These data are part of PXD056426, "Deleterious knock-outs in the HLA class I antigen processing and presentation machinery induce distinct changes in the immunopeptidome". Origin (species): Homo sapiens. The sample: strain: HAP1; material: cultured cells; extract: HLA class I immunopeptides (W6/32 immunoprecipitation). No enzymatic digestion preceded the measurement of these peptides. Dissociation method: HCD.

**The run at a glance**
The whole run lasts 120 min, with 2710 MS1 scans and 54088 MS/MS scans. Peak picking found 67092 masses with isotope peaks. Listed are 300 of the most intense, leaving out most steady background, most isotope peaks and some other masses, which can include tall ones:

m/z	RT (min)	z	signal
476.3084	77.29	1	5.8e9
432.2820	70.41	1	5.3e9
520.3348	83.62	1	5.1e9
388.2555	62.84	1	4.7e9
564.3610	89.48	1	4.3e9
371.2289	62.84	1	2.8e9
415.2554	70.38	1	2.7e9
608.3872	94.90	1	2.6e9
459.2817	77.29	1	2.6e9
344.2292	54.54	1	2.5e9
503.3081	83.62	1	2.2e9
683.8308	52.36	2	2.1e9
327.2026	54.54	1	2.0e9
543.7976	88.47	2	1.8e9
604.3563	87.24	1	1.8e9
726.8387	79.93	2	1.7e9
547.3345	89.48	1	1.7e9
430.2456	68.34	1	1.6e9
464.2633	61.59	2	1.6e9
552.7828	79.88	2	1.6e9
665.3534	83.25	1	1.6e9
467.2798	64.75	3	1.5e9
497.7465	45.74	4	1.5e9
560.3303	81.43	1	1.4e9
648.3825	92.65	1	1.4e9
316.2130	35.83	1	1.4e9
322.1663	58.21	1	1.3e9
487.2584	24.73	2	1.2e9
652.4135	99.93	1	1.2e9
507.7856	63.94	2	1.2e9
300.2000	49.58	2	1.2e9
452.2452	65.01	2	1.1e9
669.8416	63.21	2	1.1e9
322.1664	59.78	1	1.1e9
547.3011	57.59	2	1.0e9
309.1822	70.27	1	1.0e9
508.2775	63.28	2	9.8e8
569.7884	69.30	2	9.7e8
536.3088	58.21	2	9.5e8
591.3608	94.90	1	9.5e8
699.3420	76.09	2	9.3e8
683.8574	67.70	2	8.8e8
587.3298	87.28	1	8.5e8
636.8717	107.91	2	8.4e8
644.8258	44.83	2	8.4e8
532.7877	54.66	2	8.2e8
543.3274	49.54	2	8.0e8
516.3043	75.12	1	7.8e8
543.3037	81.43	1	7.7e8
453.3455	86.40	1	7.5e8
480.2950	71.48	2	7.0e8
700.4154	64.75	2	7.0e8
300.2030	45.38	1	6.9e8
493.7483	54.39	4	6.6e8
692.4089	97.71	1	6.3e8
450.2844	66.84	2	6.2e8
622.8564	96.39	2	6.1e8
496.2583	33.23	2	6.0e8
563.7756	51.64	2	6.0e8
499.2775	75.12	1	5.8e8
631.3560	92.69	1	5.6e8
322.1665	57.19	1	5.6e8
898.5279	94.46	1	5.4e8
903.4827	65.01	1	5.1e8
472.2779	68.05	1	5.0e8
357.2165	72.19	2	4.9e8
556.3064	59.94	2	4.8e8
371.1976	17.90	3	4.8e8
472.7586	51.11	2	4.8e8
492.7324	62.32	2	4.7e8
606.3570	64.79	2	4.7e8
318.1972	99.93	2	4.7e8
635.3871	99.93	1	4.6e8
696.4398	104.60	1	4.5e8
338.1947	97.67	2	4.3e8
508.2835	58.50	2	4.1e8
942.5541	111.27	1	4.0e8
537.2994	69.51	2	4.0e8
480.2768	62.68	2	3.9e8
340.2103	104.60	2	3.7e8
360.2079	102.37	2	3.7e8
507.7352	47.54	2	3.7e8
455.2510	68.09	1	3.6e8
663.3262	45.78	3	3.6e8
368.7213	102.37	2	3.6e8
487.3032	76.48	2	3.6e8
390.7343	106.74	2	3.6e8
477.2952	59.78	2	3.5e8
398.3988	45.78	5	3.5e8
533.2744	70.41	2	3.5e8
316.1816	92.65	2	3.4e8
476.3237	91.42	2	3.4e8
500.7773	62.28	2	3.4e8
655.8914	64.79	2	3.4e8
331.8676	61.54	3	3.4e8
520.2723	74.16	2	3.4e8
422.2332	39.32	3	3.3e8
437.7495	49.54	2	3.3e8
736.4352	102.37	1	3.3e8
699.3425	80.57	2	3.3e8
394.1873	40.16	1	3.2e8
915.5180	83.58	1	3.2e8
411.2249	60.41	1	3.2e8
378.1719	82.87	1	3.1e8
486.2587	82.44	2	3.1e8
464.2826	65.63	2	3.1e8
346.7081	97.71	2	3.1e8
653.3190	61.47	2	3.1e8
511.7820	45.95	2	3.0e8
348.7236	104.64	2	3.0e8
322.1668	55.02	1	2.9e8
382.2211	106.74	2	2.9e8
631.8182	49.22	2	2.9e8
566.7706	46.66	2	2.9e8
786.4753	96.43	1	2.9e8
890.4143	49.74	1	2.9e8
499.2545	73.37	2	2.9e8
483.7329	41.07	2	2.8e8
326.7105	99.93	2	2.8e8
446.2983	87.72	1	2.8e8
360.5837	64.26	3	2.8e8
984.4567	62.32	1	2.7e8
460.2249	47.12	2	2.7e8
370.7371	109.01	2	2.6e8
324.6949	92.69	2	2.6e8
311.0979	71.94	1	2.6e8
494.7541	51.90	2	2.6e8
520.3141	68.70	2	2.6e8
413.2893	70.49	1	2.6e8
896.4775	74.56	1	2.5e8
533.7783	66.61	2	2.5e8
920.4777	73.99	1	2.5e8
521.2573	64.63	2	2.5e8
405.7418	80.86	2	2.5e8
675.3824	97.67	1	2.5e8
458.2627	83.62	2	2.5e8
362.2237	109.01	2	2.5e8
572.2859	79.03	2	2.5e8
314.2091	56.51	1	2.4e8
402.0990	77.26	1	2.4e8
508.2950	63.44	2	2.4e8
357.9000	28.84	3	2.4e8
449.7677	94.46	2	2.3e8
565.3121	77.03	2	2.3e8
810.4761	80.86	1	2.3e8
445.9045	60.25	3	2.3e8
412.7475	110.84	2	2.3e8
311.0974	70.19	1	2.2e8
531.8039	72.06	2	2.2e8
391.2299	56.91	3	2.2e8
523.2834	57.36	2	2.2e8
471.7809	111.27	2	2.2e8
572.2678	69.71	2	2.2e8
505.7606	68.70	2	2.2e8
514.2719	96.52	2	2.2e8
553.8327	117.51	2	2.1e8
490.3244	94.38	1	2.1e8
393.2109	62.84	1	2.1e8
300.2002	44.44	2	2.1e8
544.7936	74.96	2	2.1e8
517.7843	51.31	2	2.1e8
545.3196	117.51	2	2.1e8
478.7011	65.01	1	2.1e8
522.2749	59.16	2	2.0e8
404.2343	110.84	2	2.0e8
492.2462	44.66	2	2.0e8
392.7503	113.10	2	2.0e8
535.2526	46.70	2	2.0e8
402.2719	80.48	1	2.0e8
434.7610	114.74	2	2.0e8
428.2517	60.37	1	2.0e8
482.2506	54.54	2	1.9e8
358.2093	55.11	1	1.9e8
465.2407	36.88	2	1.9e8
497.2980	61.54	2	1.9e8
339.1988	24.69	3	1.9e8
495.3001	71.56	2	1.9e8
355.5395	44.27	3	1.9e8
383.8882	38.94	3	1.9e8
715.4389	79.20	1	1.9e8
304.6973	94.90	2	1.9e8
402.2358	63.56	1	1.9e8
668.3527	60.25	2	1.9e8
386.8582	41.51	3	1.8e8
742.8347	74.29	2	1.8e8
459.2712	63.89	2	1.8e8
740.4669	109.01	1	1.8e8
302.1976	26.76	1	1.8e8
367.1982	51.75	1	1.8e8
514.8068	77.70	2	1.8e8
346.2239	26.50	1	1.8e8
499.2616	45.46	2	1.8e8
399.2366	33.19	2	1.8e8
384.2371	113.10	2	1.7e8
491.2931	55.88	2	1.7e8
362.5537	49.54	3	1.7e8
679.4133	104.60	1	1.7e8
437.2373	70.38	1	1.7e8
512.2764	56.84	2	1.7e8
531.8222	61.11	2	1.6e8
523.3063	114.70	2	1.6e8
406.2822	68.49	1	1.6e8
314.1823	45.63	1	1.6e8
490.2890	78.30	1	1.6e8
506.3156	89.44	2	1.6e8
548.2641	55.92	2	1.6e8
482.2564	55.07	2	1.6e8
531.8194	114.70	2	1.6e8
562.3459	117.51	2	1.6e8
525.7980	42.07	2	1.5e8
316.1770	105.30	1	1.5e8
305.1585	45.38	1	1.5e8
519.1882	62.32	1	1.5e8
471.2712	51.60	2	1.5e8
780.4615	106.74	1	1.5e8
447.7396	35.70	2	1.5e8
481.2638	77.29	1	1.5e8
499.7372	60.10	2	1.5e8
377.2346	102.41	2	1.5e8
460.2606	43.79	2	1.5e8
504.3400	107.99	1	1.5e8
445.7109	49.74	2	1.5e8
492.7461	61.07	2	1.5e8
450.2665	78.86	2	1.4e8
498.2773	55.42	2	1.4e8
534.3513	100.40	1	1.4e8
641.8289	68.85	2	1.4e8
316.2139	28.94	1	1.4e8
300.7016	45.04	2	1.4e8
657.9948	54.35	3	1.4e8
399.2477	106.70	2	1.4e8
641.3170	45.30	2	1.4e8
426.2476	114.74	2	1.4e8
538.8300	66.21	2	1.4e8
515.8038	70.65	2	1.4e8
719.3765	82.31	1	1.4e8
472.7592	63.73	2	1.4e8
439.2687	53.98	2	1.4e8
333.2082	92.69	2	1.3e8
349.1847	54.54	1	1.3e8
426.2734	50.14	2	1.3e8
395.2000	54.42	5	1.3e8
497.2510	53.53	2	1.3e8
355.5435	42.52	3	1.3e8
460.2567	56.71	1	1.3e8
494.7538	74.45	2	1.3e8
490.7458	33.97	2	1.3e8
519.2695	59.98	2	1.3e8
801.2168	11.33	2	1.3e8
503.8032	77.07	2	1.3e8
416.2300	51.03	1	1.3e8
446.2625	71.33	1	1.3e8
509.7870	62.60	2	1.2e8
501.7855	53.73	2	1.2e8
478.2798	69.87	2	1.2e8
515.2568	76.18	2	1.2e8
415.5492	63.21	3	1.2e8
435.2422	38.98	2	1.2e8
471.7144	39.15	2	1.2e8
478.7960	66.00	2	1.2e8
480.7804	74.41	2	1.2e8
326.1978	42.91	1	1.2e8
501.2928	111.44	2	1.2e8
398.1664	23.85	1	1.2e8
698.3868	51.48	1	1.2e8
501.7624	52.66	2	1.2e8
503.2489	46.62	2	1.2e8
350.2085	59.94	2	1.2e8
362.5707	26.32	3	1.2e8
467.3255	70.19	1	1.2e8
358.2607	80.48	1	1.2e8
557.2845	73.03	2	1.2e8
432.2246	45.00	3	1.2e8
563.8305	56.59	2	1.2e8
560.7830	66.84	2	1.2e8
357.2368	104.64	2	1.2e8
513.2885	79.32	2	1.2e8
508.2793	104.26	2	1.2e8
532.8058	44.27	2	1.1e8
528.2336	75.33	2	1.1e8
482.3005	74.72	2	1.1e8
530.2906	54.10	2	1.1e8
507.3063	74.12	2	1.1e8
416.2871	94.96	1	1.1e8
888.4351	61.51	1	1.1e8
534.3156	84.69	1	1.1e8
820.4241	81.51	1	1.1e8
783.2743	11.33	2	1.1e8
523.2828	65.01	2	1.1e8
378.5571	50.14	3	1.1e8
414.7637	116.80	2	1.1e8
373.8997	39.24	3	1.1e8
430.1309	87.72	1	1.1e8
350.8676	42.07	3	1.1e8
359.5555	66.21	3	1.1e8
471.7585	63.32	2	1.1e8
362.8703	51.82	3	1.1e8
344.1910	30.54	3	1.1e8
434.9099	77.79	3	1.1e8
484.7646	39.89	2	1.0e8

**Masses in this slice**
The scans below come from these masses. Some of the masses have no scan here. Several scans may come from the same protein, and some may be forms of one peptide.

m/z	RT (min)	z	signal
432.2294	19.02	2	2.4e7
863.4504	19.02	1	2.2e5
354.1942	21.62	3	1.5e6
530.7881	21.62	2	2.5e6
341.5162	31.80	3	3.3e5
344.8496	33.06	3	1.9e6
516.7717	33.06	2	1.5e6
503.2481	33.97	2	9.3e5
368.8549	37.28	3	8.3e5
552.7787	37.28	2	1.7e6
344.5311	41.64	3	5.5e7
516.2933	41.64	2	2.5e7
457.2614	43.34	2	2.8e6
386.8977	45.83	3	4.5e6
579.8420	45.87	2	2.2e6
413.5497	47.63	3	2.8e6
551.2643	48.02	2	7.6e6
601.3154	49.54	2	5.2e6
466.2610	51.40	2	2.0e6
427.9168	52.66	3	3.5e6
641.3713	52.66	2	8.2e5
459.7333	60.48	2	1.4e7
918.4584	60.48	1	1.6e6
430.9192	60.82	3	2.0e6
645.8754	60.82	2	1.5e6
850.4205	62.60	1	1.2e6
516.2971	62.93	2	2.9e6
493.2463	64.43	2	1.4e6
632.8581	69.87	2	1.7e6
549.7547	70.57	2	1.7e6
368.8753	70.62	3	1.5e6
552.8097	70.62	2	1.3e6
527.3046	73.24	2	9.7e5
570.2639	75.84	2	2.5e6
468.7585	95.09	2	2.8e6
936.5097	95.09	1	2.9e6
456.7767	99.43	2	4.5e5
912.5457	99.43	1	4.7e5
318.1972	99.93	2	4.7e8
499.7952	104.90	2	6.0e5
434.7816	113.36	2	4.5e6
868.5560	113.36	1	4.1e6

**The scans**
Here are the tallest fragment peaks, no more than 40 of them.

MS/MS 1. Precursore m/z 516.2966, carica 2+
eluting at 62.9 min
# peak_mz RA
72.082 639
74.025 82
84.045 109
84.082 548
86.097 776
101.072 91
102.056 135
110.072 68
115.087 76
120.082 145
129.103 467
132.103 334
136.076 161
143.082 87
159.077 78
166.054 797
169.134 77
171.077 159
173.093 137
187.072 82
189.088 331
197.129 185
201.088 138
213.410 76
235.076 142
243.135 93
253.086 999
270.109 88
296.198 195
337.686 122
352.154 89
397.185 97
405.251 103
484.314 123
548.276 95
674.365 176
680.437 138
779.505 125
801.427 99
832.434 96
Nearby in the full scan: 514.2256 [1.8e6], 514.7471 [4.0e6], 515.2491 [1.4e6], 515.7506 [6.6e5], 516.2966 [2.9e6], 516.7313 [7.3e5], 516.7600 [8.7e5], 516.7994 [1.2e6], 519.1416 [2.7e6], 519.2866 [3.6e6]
Sequences that fit:
#1 KLLEPVVSM(ox), firm
Fragment assignments:
72.08	V immonium
84.05	E-H2O immonium
84.08	K-NH3 immonium
86.10	L/I immonium
102.06	E immonium
166.05	y1+
169.13	int PV-CO
189.09	y2-CH4SO+
197.13	int PV
235.08	y2-H2O+
243.14	int LE
253.09	y2+
296.20	int PVV
352.15	y3+
484.31	b4+
548.28	y5+
680.44	b6+
779.51	b7+

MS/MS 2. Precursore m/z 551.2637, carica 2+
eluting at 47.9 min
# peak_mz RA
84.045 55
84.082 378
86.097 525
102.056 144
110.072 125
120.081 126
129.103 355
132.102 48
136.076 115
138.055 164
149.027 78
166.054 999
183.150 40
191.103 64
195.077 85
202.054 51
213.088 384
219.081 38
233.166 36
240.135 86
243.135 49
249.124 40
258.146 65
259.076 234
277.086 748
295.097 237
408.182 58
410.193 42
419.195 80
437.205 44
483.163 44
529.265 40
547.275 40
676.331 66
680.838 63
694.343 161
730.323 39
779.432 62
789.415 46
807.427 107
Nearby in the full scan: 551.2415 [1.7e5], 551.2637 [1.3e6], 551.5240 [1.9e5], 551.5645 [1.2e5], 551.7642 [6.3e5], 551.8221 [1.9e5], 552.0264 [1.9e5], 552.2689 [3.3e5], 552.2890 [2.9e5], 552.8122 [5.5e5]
Sequences that fit:
#1 KESTTFIEM(ox), firm
Fragment assignments:
84.05	E-H2O immonium
84.08	K-NH3 immonium
86.10	L/I immonium
102.06	E immonium
120.08	F immonium
166.05	y1+
240.14	b2-H2O+
243.14	int IE
249.12	int TF
258.15	b2+
277.09	y2-H2O+
295.10	y2+
408.18	y3+
437.21	int STTF
529.27	b5-H2O+
547.28	b5+
676.33	b6-H2O+
694.34	b6+
779.43	a7+
789.42	b7-H2O+
807.43	b7+

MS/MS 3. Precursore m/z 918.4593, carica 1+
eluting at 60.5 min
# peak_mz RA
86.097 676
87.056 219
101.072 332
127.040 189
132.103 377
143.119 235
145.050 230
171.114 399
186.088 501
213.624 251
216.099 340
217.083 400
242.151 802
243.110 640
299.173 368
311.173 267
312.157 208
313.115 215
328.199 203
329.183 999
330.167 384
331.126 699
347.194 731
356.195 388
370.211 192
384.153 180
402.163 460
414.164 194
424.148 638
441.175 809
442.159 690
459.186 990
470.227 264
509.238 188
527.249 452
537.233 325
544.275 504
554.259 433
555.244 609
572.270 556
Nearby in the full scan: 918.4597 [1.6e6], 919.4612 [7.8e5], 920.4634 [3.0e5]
Sequences that fit:
#1 SENAGIQSL, firm
Fragment assignments:
86.10	L/I immonium
87.06	N immonium
101.07	Q immonium
132.10	y1+
143.12	int GI-CO
171.11	int GI
186.09	int NA
216.10	int QS
217.08	b2+
242.15	int IQ
243.11	int NAG
299.17	int GIQ
329.18	y3-H2O+
331.13	b3+
347.19	y3+
356.20	int NAGI
370.21	int AGIQ
384.15	b4-H2O+
402.16	b4+
441.18	b5-H2O+
442.16	b5-NH3+
459.19	b5+
544.28	a6+
554.26	b6-H2O+
555.24	b6-NH3+
572.27	b6+

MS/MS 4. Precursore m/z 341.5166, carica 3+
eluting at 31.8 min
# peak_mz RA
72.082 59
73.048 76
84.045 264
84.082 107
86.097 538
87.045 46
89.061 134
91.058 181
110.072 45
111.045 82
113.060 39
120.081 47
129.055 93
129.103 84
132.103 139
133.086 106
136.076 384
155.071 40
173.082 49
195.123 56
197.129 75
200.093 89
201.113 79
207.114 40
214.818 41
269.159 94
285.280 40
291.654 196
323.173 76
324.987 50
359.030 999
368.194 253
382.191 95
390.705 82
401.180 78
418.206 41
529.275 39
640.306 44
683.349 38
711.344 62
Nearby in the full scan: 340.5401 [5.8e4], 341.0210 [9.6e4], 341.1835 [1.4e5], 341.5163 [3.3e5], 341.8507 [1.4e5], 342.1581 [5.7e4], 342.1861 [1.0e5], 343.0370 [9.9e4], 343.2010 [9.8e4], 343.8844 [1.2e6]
Sequences that fit:
#1 REDKAYQL, good
Fragment assignments:
84.05	E-H2O immonium
84.08	K-NH3 immonium
86.10	L/I immonium
132.10	y1+
136.08	Y immonium
291.65	b5-H2O++
382.19	b6++
401.18	b3+
529.28	b4+

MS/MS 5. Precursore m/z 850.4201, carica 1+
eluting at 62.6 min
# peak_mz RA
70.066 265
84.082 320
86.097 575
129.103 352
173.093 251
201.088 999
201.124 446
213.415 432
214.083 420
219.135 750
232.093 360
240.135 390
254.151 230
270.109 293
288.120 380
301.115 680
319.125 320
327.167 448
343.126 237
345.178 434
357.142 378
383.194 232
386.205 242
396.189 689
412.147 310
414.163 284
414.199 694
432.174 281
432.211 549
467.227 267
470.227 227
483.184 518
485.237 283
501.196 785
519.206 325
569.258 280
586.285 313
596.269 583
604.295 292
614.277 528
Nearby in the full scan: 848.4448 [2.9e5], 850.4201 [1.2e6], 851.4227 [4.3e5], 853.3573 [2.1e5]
Sequences that fit:
#1 AESSGSLSL, firm
Fragment assignments:
86.10	L/I immonium
173.09	a2+
201.09	b2+
201.12	y2-H2O+
214.08	int SSG-H2O
219.14	y2+
232.09	int SSG
288.12	b3+
319.13	int SSGS
345.18	int SGSL
357.14	b4-H2O+
414.16	b5-H2O+
432.17	b5+
501.20	b6-H2O+
519.21	b6+
614.28	b7-H2O+

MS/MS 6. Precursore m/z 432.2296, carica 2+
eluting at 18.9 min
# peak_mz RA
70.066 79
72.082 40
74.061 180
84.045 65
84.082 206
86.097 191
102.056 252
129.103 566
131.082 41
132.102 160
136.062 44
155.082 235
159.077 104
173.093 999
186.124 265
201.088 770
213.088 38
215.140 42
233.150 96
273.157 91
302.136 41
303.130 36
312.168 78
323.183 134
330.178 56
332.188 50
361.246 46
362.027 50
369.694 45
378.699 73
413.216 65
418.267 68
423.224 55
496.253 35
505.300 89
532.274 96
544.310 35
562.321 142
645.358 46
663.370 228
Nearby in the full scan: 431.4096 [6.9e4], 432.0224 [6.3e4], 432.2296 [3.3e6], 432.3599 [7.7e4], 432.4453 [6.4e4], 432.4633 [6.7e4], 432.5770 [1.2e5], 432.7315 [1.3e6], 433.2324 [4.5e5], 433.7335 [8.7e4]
Sequences that fit:
#1 AETGSGKTL, firm
Fragment assignments:
74.06	T immonium
84.05	E-H2O immonium
84.08	K-NH3 immonium
86.10	L/I immonium
102.06	E immonium
131.08	int TG-CO
132.10	y1+
159.08	int TG
173.09	a2+
186.12	int GK
201.09	b2+
215.14	y2-H2O+
233.15	y2+
273.16	int SGK
302.14	b3+
303.13	int TGSG
323.18	y7-H2O++
330.18	int GSGK
332.19	y7++
361.25	y3+
418.27	y4+
423.22	parent-H2O++
505.30	y5+
544.31	y6-H2O+
562.32	y6+
645.36	y7-H2O+
663.37	y7+

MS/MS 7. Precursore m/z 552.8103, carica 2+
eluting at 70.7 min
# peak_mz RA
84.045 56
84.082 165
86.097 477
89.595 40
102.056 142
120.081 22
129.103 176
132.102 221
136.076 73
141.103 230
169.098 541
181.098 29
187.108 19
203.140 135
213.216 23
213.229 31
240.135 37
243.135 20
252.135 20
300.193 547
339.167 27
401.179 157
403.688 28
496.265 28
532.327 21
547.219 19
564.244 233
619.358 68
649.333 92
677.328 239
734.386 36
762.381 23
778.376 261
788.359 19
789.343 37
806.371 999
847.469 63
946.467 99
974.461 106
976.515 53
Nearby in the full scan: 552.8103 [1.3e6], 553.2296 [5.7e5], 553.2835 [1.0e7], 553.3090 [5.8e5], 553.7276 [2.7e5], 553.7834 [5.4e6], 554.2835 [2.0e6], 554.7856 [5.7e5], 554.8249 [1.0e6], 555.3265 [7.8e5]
Sequences that fit:
#1 KELDSPFRL, firm
Fragment assignments:
84.05	E-H2O immonium
84.08	K-NH3 immonium
86.10	L/I immonium
102.06	E immonium
120.08	F immonium
132.10	y1+
240.14	b2-H2O+
532.33	y4+
619.36	y5+
734.39	y6+
847.47	y7+
976.52	y8+

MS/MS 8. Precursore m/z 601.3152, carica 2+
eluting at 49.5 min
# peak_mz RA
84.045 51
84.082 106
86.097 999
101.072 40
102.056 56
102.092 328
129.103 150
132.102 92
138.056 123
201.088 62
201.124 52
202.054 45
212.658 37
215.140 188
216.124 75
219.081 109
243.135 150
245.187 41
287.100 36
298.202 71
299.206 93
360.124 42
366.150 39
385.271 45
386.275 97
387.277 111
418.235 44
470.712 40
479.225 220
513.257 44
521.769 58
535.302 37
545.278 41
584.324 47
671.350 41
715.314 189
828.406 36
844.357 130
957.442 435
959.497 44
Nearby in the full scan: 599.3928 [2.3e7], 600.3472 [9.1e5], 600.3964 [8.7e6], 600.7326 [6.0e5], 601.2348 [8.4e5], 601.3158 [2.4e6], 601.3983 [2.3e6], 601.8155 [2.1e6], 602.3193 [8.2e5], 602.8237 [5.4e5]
Sequences that fit:
#1 IEGRSQGNDIL, good
Fragment assignments:
84.05	E-H2O immonium
86.10	L/I immonium
101.07	Q immonium
102.06	E immonium
132.10	y1+
215.14	a2+
243.14	b2+
245.19	y2+
287.10	int GND
470.71	b9-NH3++
479.23	b9++
671.35	b6+
957.44	b9+
959.50	y9+

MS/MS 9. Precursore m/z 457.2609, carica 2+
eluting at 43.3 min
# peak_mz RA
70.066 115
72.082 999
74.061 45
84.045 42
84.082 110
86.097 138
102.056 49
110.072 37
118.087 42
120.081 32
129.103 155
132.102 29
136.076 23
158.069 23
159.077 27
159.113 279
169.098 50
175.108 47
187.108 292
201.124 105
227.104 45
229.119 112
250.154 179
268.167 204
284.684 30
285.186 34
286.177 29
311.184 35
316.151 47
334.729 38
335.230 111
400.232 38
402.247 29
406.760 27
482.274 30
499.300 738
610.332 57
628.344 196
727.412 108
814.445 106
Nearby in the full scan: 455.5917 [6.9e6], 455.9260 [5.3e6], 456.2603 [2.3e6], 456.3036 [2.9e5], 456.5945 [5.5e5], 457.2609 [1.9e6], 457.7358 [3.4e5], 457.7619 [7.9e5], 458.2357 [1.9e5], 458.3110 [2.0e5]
Sequences that fit:
#1 TLAGREPGI, fair
Fragment assignments:
70.07	P immonium
74.06	a1+
84.05	E-H2O immonium
86.10	L/I immonium
102.06	E immonium
132.10	y1+
250.15	b5++
268.17	b3-H2O+
286.18	b3+
482.27	b5-NH3+
499.30	b5+
610.33	b6-H2O+
628.34	b6+

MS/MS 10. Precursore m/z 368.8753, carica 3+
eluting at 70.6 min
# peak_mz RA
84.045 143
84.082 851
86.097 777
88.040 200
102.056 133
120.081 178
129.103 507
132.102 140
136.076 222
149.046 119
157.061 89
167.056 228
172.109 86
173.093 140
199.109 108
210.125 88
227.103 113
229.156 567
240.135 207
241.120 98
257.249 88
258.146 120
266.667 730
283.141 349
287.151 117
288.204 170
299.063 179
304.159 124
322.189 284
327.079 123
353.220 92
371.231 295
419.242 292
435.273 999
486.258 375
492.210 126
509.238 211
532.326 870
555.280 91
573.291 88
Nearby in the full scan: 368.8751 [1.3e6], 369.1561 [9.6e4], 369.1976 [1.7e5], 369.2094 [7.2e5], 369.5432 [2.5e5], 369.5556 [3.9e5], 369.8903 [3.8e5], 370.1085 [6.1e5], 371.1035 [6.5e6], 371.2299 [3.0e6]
Sequences that fit:
#1 KELDSPFRL, firm
Fragment assignments:
84.05	E-H2O immonium
84.08	K-NH3 immonium
86.10	L/I immonium
88.04	D immonium
102.06	E immonium
120.08	F immonium
132.10	y1+
240.14	b2-H2O+
241.12	b2-NH3+
258.15	b2+
266.67	y4++
287.15	b5++
288.20	y2+
353.22	b3-H2O+
371.23	b3+
435.27	y3+
486.26	b4+
532.33	y4+
555.28	b5-H2O+
573.29	b5+

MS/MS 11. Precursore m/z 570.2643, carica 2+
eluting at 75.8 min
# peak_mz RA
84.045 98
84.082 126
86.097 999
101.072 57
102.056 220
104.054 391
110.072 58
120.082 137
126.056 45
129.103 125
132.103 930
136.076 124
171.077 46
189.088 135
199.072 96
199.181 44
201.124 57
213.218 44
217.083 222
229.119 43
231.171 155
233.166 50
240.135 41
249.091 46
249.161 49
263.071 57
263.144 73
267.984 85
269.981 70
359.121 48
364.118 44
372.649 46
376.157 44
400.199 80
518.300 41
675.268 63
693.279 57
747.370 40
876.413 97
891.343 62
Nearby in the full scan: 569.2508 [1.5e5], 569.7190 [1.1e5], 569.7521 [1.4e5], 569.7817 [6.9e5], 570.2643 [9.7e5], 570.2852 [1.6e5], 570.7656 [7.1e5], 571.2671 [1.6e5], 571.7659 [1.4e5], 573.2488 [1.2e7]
Sequences that fit:
#1 SELDM(ox)TSEVL, good
Fragment assignments:
84.05	E-H2O immonium
86.10	L/I immonium
102.06	E immonium
104.05	M immonium
132.10	y1+
189.09	a2+
199.07	b2-H2O+
201.12	int LD-CO
217.08	b2+
229.12	int LD
231.17	y2+
249.09	int M(ox)T
263.07	int DM(ox)
364.12	int DM(ox)T
376.16	int LDM(ox)
675.27	b6-H2O+
693.28	b6+
891.34	b8-H2O+

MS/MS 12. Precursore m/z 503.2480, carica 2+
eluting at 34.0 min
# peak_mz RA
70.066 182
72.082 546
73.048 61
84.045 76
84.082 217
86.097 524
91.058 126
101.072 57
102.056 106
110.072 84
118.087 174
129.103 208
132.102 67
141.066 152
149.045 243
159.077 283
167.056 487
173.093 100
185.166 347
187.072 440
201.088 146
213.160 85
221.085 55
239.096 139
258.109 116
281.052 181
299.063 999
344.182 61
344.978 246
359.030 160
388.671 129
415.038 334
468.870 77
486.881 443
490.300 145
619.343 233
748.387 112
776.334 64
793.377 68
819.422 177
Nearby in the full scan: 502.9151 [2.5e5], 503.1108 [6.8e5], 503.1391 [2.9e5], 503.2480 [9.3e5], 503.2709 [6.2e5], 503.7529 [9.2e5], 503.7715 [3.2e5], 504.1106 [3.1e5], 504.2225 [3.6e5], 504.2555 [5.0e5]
Sequences that fit:
#1 GEAEETTRL, firm
Fragment assignments:
84.05	E-H2O immonium
86.10	L/I immonium
102.06	E immonium
132.10	y1+
159.08	a2+
187.07	b2+
258.11	b3+
490.30	y4+
619.34	y5+
748.39	y6+
819.42	y7+

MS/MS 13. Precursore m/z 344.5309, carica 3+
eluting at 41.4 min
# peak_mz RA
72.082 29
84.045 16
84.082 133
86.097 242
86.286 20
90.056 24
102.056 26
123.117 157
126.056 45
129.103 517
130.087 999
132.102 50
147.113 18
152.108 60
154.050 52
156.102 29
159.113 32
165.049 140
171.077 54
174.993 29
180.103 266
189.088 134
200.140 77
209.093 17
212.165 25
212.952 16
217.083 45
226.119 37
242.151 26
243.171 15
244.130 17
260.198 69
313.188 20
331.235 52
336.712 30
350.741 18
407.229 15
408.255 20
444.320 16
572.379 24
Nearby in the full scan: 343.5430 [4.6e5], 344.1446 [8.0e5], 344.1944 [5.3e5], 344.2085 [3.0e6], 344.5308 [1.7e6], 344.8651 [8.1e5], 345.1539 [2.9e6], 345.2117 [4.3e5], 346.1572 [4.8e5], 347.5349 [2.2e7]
Sequences that fit:
#1 SEDKGALAKL, firm
Fragment assignments:
84.05	E-H2O immonium
84.08	K-NH3 immonium
86.10	L/I immonium
102.06	E immonium
132.10	y1+
189.09	a2+
217.08	b2+
243.17	y2-NH3+
260.20	y2+
331.24	y3+
350.74	y7++
408.26	y8++
444.32	y4+
572.38	y6+

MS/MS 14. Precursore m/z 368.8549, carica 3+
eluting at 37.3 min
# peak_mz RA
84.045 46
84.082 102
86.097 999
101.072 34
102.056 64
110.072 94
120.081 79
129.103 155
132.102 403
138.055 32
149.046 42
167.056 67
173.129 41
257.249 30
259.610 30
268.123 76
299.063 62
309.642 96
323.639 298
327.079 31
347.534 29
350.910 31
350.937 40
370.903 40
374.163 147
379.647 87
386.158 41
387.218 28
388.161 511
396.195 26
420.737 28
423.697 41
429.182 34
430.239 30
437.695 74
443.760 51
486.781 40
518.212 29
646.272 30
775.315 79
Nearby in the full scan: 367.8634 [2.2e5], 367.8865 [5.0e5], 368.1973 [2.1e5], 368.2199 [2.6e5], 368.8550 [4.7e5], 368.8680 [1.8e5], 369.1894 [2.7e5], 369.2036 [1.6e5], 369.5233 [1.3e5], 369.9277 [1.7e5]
Sequences that fit:
#1 HEHNQEVVL, firm
Fragment assignments:
84.05	E-H2O immonium
86.10	L/I immonium
101.07	Q immonium
102.06	E immonium
110.07	H immonium
132.10	y1+
259.61	b4++
323.64	b5++
379.65	b6-NH3++
386.16	b3-H2O+
388.16	b6++
429.18	b7-NH3++
437.70	b7++
518.21	b4+
646.27	b5+
775.32	b6+

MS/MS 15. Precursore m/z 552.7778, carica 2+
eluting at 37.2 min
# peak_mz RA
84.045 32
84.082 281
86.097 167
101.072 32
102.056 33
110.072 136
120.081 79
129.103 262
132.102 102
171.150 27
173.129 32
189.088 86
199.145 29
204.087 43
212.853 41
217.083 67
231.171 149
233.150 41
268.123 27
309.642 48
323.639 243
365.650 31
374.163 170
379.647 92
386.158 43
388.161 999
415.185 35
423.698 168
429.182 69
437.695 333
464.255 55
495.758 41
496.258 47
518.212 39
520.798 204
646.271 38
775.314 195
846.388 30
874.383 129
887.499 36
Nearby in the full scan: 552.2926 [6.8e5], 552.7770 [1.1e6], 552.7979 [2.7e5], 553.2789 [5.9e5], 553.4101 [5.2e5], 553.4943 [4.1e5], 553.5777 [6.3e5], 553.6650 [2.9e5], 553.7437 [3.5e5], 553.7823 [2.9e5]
Same neutral mass as scan 14, at another charge and at about the same time. The peaks in common include that scan's b4+, b5+, b5++, b6+, b6++, b7++ and y1+.
Sequences that fit:
#1 HEHNQEVVL, firm
Fragment assignments:
84.05	E-H2O immonium
86.10	L/I immonium
101.07	Q immonium
102.06	E immonium
110.07	H immonium
132.10	y1+
171.15	int VV-CO
199.15	int VV
231.17	y2+
323.64	b5++
379.65	b6-NH3++
386.16	b3-H2O+
388.16	b6++
429.18	b7-NH3++
437.70	b7++
518.21	b4+
646.27	b5+
775.31	b6+
846.39	a7+
874.38	b7+

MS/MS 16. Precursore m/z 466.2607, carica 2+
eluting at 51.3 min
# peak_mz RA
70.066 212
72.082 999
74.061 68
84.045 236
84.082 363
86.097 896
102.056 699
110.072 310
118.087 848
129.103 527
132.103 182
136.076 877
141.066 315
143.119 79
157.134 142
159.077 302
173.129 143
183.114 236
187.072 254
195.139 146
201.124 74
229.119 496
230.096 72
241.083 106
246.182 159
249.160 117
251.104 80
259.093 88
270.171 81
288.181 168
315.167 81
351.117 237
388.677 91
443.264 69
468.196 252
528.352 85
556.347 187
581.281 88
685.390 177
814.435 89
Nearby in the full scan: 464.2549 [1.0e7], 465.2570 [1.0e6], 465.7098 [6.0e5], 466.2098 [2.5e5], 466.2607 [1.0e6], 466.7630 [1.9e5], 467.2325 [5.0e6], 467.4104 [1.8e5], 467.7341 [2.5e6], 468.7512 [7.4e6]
Sequences that fit:
#1 KSQVLEEV, tentative
#2 KEGKLEEV, speculative
The fragments do not clearly separate these candidates.
Fragment assignments (best match):
72.08	V immonium
84.05	E-H2O immonium
84.08	K-NH3 immonium
86.10	L/I immonium
102.06	E immonium
118.09	y1+
229.12	y2-H2O+
315.17	int SQV
443.26	b4+
528.35	a5+
556.35	b5+
685.39	b6+
814.44	b7+

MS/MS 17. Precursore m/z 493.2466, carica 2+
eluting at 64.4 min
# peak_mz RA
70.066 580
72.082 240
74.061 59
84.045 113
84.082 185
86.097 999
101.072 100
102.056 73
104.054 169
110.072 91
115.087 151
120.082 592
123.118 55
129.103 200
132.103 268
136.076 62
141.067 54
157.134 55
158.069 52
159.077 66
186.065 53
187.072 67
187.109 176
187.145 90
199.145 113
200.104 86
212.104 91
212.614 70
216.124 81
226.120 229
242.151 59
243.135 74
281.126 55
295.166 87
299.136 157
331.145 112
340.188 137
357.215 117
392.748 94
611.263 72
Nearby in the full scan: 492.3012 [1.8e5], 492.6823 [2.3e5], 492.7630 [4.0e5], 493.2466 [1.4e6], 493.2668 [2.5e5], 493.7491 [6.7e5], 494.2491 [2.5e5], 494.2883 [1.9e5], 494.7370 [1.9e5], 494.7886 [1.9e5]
Sequences that fit:
#1 QAMPNSPQL, good
Fragment assignments:
70.07	P immonium
84.05	Q-NH3 immonium
86.10	L/I immonium
101.07	a1+
104.05	M immonium
132.10	y1+
200.10	b2+
212.10	int PN
226.12	int PQ
242.15	y2-H2O+
243.14	y2-NH3+
281.13	int PNS-H2O
299.14	int PNS
331.15	b3+
340.19	y3-NH3+
357.22	y3+
611.26	b6-H2O+

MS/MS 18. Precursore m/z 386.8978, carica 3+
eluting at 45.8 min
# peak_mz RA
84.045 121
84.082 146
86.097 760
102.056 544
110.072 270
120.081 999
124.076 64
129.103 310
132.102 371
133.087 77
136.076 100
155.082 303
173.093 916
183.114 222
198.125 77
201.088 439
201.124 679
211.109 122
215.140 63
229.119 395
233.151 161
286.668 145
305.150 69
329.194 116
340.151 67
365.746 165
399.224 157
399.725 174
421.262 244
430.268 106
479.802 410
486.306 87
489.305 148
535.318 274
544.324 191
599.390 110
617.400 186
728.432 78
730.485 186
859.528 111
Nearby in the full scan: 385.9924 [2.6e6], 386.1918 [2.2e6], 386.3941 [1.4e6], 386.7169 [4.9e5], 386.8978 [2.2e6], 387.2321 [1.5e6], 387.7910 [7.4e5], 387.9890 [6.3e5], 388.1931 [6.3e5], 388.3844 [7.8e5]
Sequences that fit:
#1 AEVELKKGATL, firm
Fragment assignments:
84.05	E-H2O immonium
84.08	K-NH3 immonium
86.10	L/I immonium
102.06	E immonium
132.10	y1+
173.09	a2+
201.09	b2+
201.12	int EV-CO
211.11	int EV-H2O
215.14	y2-H2O+
229.12	int EV
233.15	y2+
365.75	y7++
421.26	y8-H2O++
430.27	y8++
479.80	y9++
489.31	y5+
535.32	y10-H2O++
544.32	y10++
599.39	y6-H2O+
617.40	y6+
730.49	y7+
859.53	y8+

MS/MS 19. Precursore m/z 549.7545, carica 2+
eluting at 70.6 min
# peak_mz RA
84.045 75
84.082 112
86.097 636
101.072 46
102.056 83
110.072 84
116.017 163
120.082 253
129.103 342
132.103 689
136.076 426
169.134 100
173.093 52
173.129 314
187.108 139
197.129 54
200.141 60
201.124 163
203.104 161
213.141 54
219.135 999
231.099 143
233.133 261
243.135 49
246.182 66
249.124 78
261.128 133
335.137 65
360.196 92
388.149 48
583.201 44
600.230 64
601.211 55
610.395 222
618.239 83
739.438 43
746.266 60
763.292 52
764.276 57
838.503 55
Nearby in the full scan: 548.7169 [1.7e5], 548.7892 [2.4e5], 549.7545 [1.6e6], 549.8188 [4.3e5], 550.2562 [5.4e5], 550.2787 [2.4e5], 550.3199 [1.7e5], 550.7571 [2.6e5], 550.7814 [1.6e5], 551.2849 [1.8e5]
Sequences that fit:
#1 TETDNGYVSL, good
Fragment assignments:
84.05	E-H2O immonium
86.10	L/I immonium
102.06	E immonium
132.10	y1+
136.08	Y immonium
187.11	int VS
201.12	y2-H2O+
203.10	a2+
219.14	y2+
231.10	b2+
335.14	int NGY
388.15	int TDNG
600.23	b6-H2O+
601.21	b6-NH3+
618.24	b6+
763.29	b7-H2O+
764.28	b7-NH3+

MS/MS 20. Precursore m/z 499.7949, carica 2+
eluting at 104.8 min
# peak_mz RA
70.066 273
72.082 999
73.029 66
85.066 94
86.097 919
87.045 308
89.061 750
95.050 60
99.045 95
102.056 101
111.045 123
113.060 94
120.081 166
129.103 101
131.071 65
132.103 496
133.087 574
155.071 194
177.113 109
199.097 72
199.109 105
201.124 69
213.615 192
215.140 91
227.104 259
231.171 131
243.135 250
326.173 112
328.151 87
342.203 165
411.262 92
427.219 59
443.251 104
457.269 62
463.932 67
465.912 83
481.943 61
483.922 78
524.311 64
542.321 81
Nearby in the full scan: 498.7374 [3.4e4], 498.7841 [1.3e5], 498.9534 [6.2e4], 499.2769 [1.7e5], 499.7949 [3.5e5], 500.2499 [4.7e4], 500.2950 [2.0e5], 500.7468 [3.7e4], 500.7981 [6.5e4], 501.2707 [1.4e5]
Sequences that fit:
#1 LEVVTPEVL, firm
Fragment assignments:
70.07	P immonium
72.08	V immonium
86.10	L/I immonium
102.06	E immonium
132.10	y1+
199.11	int TP
201.12	int VT
215.14	a2+
227.10	int PE
231.17	y2+
243.14	b2+
326.17	int PEV
328.15	int TPE
342.20	b3+
427.22	int VTPE
457.27	y4+
524.31	b5-H2O+
542.32	b5+

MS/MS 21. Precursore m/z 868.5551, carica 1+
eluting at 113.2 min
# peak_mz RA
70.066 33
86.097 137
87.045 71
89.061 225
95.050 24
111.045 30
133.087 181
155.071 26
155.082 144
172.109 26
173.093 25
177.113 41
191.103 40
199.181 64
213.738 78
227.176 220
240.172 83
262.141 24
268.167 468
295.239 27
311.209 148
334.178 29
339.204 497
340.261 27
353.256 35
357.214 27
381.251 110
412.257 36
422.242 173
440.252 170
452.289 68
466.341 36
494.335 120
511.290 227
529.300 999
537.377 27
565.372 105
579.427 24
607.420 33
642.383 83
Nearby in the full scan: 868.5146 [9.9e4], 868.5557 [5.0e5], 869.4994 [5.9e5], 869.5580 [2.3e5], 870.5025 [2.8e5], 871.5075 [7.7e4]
Sequences that fit:
#1 LLIPGLATA, firm
Fragment assignments:
70.07	P immonium
86.10	L/I immonium
155.08	int PG
173.09	y2-H2O+
191.10	y2+
199.18	a2+
227.18	b2+
262.14	y3+
268.17	int IPG
339.20	int PGLA
340.26	b3+
357.21	y4-H2O+
381.25	int LIPG
440.25	int PGLAT
466.34	a5+
494.34	b5+
511.29	y6-H2O+
529.30	y6+
579.43	a6+
607.42	b6+
642.38	y7+

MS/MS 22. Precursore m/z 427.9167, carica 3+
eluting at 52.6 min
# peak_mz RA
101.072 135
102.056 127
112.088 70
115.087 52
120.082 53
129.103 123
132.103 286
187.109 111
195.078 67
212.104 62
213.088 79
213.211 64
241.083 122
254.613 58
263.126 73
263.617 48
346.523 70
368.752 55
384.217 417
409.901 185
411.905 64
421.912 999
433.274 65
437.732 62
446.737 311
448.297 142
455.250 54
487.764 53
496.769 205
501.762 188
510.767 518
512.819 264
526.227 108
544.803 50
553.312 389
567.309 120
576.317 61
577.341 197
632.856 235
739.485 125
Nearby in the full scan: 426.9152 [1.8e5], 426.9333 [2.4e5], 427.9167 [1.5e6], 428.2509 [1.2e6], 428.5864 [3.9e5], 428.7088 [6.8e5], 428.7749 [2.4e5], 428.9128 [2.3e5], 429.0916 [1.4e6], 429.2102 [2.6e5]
Sequences that fit:
#1 QEERPIRQIL, firm
Fragment assignments:
101.07	a1+
102.06	E immonium
112.09	R-NH3 immonium
132.10	y1+
241.08	b2-NH3+
263.13	b4-H2O++
263.62	b4-NH3++
421.91	parent-H2O+++
446.74	b7-NH3++
448.30	y7++
455.25	b7++
510.77	b8-NH3++
512.82	y8++
526.23	b4-NH3+
567.31	b9-NH3++
577.34	y9++
739.49	y6+

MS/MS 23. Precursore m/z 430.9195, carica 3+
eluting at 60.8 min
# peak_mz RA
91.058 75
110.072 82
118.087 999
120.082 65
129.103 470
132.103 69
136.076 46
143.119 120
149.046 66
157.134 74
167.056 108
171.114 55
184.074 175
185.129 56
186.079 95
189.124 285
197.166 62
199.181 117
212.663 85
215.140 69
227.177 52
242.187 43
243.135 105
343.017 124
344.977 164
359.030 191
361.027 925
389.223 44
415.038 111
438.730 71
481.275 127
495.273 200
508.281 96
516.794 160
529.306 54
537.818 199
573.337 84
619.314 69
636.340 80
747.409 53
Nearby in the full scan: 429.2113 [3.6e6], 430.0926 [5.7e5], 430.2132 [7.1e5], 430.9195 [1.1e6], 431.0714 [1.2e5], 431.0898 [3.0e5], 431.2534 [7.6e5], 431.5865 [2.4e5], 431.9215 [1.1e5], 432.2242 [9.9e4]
Sequences that fit:
#1 KIM(ox)TEKELLAV, firm
Fragment assignments:
118.09	y1+
171.11	y2-H2O+
189.12	y2+
242.19	b2+
389.22	b3+
438.73	b7++
495.27	b8++
619.31	b5+
747.41	b6+

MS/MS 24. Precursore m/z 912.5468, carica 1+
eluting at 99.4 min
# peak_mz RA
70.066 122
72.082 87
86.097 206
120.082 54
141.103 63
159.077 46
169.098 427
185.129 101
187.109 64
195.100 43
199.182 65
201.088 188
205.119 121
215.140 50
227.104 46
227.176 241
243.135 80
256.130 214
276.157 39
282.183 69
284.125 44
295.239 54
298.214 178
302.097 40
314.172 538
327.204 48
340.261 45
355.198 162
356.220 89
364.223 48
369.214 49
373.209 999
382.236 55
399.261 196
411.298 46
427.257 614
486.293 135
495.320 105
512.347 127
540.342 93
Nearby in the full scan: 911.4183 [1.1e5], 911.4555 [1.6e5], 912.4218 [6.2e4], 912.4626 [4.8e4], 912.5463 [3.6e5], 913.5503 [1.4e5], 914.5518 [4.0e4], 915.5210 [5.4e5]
Sequences that fit:
#1 LLAELPASV, firm
Fragment assignments:
70.07	P immonium
72.08	V immonium
86.10	L/I immonium
141.10	int PA-CO
159.08	int AS
169.10	int PA
185.13	int LA
187.11	y2-H2O+
199.18	a2+
201.09	int AE
205.12	y2+
215.14	int EL-CO
227.18	b2+
243.14	int EL
256.13	int PAS
276.16	y3+
282.18	int LPA
298.21	b3+
314.17	int LAE
355.20	y4-H2O+
369.21	int LPAS
373.21	y4+
399.26	a4+
427.26	b4+
486.29	y5+
512.35	a5+
540.34	b5+

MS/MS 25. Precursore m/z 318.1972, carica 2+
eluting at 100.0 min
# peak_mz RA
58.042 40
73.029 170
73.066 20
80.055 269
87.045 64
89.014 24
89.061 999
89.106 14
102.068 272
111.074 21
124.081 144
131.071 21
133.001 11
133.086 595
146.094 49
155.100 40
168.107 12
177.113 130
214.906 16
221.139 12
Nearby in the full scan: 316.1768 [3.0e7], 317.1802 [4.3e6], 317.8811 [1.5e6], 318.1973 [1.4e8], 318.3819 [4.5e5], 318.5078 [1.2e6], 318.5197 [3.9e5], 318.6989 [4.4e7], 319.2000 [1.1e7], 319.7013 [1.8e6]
Sequences that fit: no peptide assigned

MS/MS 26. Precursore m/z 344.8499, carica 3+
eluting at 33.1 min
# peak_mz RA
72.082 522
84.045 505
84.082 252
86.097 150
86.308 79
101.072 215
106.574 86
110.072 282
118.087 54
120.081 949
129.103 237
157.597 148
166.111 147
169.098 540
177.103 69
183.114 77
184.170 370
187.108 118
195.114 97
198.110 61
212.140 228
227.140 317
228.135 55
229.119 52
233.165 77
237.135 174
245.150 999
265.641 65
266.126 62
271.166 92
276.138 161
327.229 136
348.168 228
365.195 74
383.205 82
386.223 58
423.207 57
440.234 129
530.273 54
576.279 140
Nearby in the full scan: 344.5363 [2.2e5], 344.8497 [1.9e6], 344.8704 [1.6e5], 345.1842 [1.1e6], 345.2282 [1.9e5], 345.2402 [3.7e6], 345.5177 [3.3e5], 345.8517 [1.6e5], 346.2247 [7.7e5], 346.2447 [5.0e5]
Sequences that fit:
#1 KM(ox)FQVHQV, firm
Fragment assignments:
72.08	V immonium
84.05	Q-NH3 immonium
84.08	K-NH3 immonium
101.07	Q immonium
110.07	H immonium
118.09	y1+
120.08	F immonium
212.14	b2-CH4SO+
228.14	y2-H2O+
229.12	y2-NH3+
276.14	b2+
365.20	y3-H2O+
383.21	y3+
423.21	b3+

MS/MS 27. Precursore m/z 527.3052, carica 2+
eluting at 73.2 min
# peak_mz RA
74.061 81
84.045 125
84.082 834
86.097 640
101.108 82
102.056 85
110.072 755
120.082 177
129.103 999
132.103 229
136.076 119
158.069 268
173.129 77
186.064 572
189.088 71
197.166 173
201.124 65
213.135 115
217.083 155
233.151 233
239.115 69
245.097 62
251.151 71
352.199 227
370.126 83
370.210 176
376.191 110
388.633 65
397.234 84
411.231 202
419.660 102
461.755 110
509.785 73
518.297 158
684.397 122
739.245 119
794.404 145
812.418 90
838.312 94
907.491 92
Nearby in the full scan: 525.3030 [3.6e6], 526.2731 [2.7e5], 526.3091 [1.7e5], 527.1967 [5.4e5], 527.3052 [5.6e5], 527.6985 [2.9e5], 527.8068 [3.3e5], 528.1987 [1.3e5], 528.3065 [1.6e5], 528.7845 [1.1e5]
Sequences that fit:
#1 KIDDVLHTL, tentative
#2 KLEDVVHTL, tentative
The fragments do not clearly separate these candidates.
Fragment assignments (best match):
74.06	T immonium
84.08	K-NH3 immonium
86.10	L/I immonium
101.11	a1+
110.07	H immonium
132.10	y1+
233.15	y2+
239.12	int HT
251.15	int LH
352.20	y3-H2O+
370.21	y3+
411.23	b7++
461.76	b8++
518.30	parent-H2O++
684.40	b6+
794.40	y7-H2O+
812.42	y7+
907.49	y8-H2O+

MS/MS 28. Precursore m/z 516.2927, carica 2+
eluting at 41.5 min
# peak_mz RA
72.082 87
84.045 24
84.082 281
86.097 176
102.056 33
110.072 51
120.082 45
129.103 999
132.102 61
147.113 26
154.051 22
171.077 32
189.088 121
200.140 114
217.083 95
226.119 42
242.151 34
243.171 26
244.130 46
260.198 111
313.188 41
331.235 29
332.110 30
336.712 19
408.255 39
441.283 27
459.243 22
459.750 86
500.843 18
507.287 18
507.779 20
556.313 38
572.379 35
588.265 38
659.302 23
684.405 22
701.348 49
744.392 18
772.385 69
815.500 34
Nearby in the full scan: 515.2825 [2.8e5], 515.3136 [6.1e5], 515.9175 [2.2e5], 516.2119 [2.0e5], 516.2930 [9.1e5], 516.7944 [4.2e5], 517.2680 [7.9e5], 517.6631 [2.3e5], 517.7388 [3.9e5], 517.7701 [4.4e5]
The same neutral mass as scan 13, at another charge and at about the same time. The peaks in common include scan 13's b2+, y1+, y2+, y3+, y6+ and y8++.
Sequences that fit:
#1 SEDKGALAKL, firm
Fragment assignments:
84.05	E-H2O immonium
84.08	K-NH3 immonium
86.10	L/I immonium
102.06	E immonium
132.10	y1+
189.09	a2+
217.08	b2+
242.15	int GAL
243.17	y2-NH3+
260.20	y2+
313.19	int GALA
331.24	y3+
332.11	b3+
408.26	y8++
507.29	parent-H2O++
507.78	parent-NH3++
572.38	y6+
588.27	b6+
701.35	b7+
744.39	a8+
772.39	b8+
815.50	y8+

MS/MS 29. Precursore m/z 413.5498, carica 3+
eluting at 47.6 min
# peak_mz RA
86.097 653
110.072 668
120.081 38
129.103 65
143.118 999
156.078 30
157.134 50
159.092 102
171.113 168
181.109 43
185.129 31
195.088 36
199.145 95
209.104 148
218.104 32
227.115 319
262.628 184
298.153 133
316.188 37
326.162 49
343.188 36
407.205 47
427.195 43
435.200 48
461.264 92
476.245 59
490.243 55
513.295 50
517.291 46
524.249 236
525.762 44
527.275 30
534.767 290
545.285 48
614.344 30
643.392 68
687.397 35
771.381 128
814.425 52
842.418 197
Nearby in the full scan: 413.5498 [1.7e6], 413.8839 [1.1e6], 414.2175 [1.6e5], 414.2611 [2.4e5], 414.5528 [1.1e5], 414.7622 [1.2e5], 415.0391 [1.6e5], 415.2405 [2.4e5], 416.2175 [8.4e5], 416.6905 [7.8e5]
Sequences that fit:
#1 GLWRTTPEAHA, firm
Fragment assignments:
86.10	L/I immonium
110.07	H immonium
143.12	a2+
159.09	W immonium
171.11	b2+
209.10	y2-H2O+
227.12	y2+
262.63	y5++
298.15	y3+
343.19	int WR
427.20	y4+
435.20	int PEAH
513.30	b4+
524.25	y5+
525.76	y9-H2O++
534.77	y9++
545.29	int WRTT
614.34	b5+

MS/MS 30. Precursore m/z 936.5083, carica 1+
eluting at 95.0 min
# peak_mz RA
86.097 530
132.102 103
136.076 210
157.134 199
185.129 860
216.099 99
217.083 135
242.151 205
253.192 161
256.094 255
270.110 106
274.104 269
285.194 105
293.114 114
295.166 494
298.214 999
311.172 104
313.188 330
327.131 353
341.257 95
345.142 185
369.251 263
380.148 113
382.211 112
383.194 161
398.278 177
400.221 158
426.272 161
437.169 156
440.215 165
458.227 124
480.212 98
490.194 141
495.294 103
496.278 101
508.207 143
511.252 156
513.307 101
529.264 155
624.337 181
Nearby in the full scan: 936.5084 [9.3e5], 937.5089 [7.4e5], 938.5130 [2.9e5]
Sequences that fit:
#1 ALLAGSEYL, good
#2 AGSELAILY, speculative
The fragments do not clearly separate these candidates.
Fragment assignments (best match):
86.10	L/I immonium
132.10	y1+
136.08	Y immonium
157.13	a2+
185.13	b2+
216.10	int AGS
217.08	int SE
242.15	int LAG
256.09	int GSE-H2O
274.10	int GSE
293.11	int EY
295.17	y2+
298.21	b3+
341.26	a4+
345.14	int AGSE
369.25	b4+
380.15	int SEY
398.28	a5+
426.27	b5+
437.17	int GSEY
495.29	b6-H2O+
513.31	b6+
624.34	b7-H2O+

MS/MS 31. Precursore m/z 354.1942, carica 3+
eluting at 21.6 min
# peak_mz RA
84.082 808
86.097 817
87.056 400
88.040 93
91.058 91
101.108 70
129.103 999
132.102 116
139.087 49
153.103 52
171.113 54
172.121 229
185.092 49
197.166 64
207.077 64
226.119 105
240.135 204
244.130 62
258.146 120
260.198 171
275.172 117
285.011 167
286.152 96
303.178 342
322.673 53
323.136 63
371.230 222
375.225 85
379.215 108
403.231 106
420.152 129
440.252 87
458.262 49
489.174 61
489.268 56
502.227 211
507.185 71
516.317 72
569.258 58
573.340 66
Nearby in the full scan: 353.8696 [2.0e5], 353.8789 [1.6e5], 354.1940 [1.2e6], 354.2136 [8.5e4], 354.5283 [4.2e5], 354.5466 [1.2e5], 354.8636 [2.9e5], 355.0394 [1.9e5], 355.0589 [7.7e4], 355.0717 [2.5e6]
Sequences that fit:
#1 KEISNNDKL, firm
Fragment assignments:
84.08	K-NH3 immonium
86.10	L/I immonium
87.06	N immonium
88.04	D immonium
101.11	a1+
132.10	y1+
240.14	b2-H2O+
258.15	b2+
260.20	y2+
371.23	b3+
375.23	y3+
440.25	b4-H2O+
458.26	b4+
489.27	y4+

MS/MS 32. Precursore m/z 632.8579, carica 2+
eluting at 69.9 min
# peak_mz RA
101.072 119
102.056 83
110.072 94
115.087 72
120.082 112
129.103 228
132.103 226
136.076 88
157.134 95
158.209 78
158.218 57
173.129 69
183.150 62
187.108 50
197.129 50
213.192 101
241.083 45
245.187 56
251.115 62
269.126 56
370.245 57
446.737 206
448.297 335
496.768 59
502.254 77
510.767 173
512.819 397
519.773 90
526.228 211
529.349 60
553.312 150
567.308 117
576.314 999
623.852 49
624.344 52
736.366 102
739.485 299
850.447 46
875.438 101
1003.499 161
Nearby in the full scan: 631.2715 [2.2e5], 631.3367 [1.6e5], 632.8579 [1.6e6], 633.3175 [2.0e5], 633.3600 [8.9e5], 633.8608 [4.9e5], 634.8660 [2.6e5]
Compared with scan 22, this peptide measures about 17.03 Da lighter. Shared peaks include scan 22's y1+, y6+, y7++ and y8++. Shifted by that mass, divided by the ion's charge: scan 22's b7++ to 446.74.
Sequences that fit:
#1 (pyro)-QEERPIRQIL, firm
Fragment assignments:
101.07	Q immonium
102.06	E immonium
132.10	y1+
241.08	b2+
245.19	y2+
370.25	y6++
446.74	b7++
448.30	y7++
502.25	b8-NH3++
510.77	b8++
512.82	y8++
526.23	b4+
529.35	y4+
567.31	b9++
623.85	parent-H2O++
624.34	parent-NH3++
736.37	b6+
739.49	y6+
875.44	b7-NH3+
1003.50	b8-NH3+

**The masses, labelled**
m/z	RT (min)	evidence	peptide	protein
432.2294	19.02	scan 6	AETGSGKTL	DDX24 (or a close relative)
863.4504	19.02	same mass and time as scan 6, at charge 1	AETGSGKTL	DDX24 (or a close relative)
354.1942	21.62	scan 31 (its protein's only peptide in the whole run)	KEISNNDKL	NBN (rests on one peptide)
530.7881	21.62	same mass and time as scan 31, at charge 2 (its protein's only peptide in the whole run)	KEISNNDKL	NBN (rests on one peptide)
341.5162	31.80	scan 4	REDKAYQL	AFDN
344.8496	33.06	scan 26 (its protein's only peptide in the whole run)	KM(ox)FQVHQV	UBAC2 (rests on one peptide)
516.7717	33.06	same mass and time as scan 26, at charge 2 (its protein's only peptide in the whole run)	KM(ox)FQVHQV	UBAC2 (rests on one peptide)
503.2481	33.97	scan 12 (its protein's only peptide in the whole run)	GEAEETTRL	MYPOP (rests on one peptide)
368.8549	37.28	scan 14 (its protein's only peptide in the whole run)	HEHNQEVVL	GKAP1 (rests on one peptide)
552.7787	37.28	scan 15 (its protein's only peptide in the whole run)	HEHNQEVVL	GKAP1 (rests on one peptide)
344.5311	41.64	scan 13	SEDKGALAKL	RPL7A
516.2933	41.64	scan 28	SEDKGALAKL	RPL7A
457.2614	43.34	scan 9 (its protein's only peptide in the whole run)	TLAGREPGI (uncertain)	TMEM132B, if the peptide is right (rests on one peptide)
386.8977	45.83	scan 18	AEVELKKGATL	PKM
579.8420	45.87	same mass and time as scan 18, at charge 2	AEVELKKGATL	PKM
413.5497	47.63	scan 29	GLWRTTPEAHA	SLC39A14
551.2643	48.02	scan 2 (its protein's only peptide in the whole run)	KESTTFIEM(ox)	PIGH (rests on one peptide)
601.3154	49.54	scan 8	IEGRSQGNDIL	NCAPD3
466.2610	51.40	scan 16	KSQVLEEV (uncertain)	-
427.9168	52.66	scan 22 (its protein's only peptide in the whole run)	QEERPIRQIL	EIF3K (rests on one peptide)
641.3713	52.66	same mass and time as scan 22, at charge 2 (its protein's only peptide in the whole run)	QEERPIRQIL	EIF3K (rests on one peptide)
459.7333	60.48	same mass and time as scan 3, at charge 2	SENAGIQSL	RAI14
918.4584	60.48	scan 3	SENAGIQSL	RAI14
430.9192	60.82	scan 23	KIM(ox)TEKELLAV	FLOT2
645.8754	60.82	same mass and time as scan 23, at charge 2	KIM(ox)TEKELLAV	FLOT2
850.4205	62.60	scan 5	AESSGSLSL	VPS53
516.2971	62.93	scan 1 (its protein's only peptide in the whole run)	KLLEPVVSM(ox)	VPS4B (rests on one peptide)
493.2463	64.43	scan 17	QAMPNSPQL	ZNF609
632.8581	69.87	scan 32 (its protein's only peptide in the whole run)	(pyro)-QEERPIRQIL	EIF3K (rests on one peptide)
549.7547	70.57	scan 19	TETDNGYVSL	PHTF2
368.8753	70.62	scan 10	KELDSPFRL	PHTF2
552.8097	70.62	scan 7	KELDSPFRL	PHTF2
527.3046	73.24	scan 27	KIDDVLHTL (only a guess)	AFDN, if the peptide is right
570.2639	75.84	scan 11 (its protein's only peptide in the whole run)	SELDM(ox)TSEVL	RAD1 (rests on one peptide)
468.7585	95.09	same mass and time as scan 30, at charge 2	ALLAGSEYL	EIF3D
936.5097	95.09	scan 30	ALLAGSEYL	EIF3D
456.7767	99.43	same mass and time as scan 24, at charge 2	LLAELPASV	FLOT2
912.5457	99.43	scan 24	LLAELPASV	FLOT2
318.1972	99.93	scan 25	no label	-
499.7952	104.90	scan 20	LEVVTPEVL	DCAF10
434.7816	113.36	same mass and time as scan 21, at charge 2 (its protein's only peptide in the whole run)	LLIPGLATA	NDUFA1 (rests on one peptide)
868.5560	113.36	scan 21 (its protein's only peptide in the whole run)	LLIPGLATA	NDUFA1 (rests on one peptide)

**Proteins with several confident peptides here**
- Scans 7, 10 and 19: 2 peptides of Protein PHTF2 (PHTF2, Q8N3S3). These scans cover residues 271-280 and 737-745 of its 785 residues.
- Scans 23 and 24: 2 peptides of Flotillin-2 (FLOT2, Q14254). These scans cover residues 76-86 and 398-406 of its 428 residues.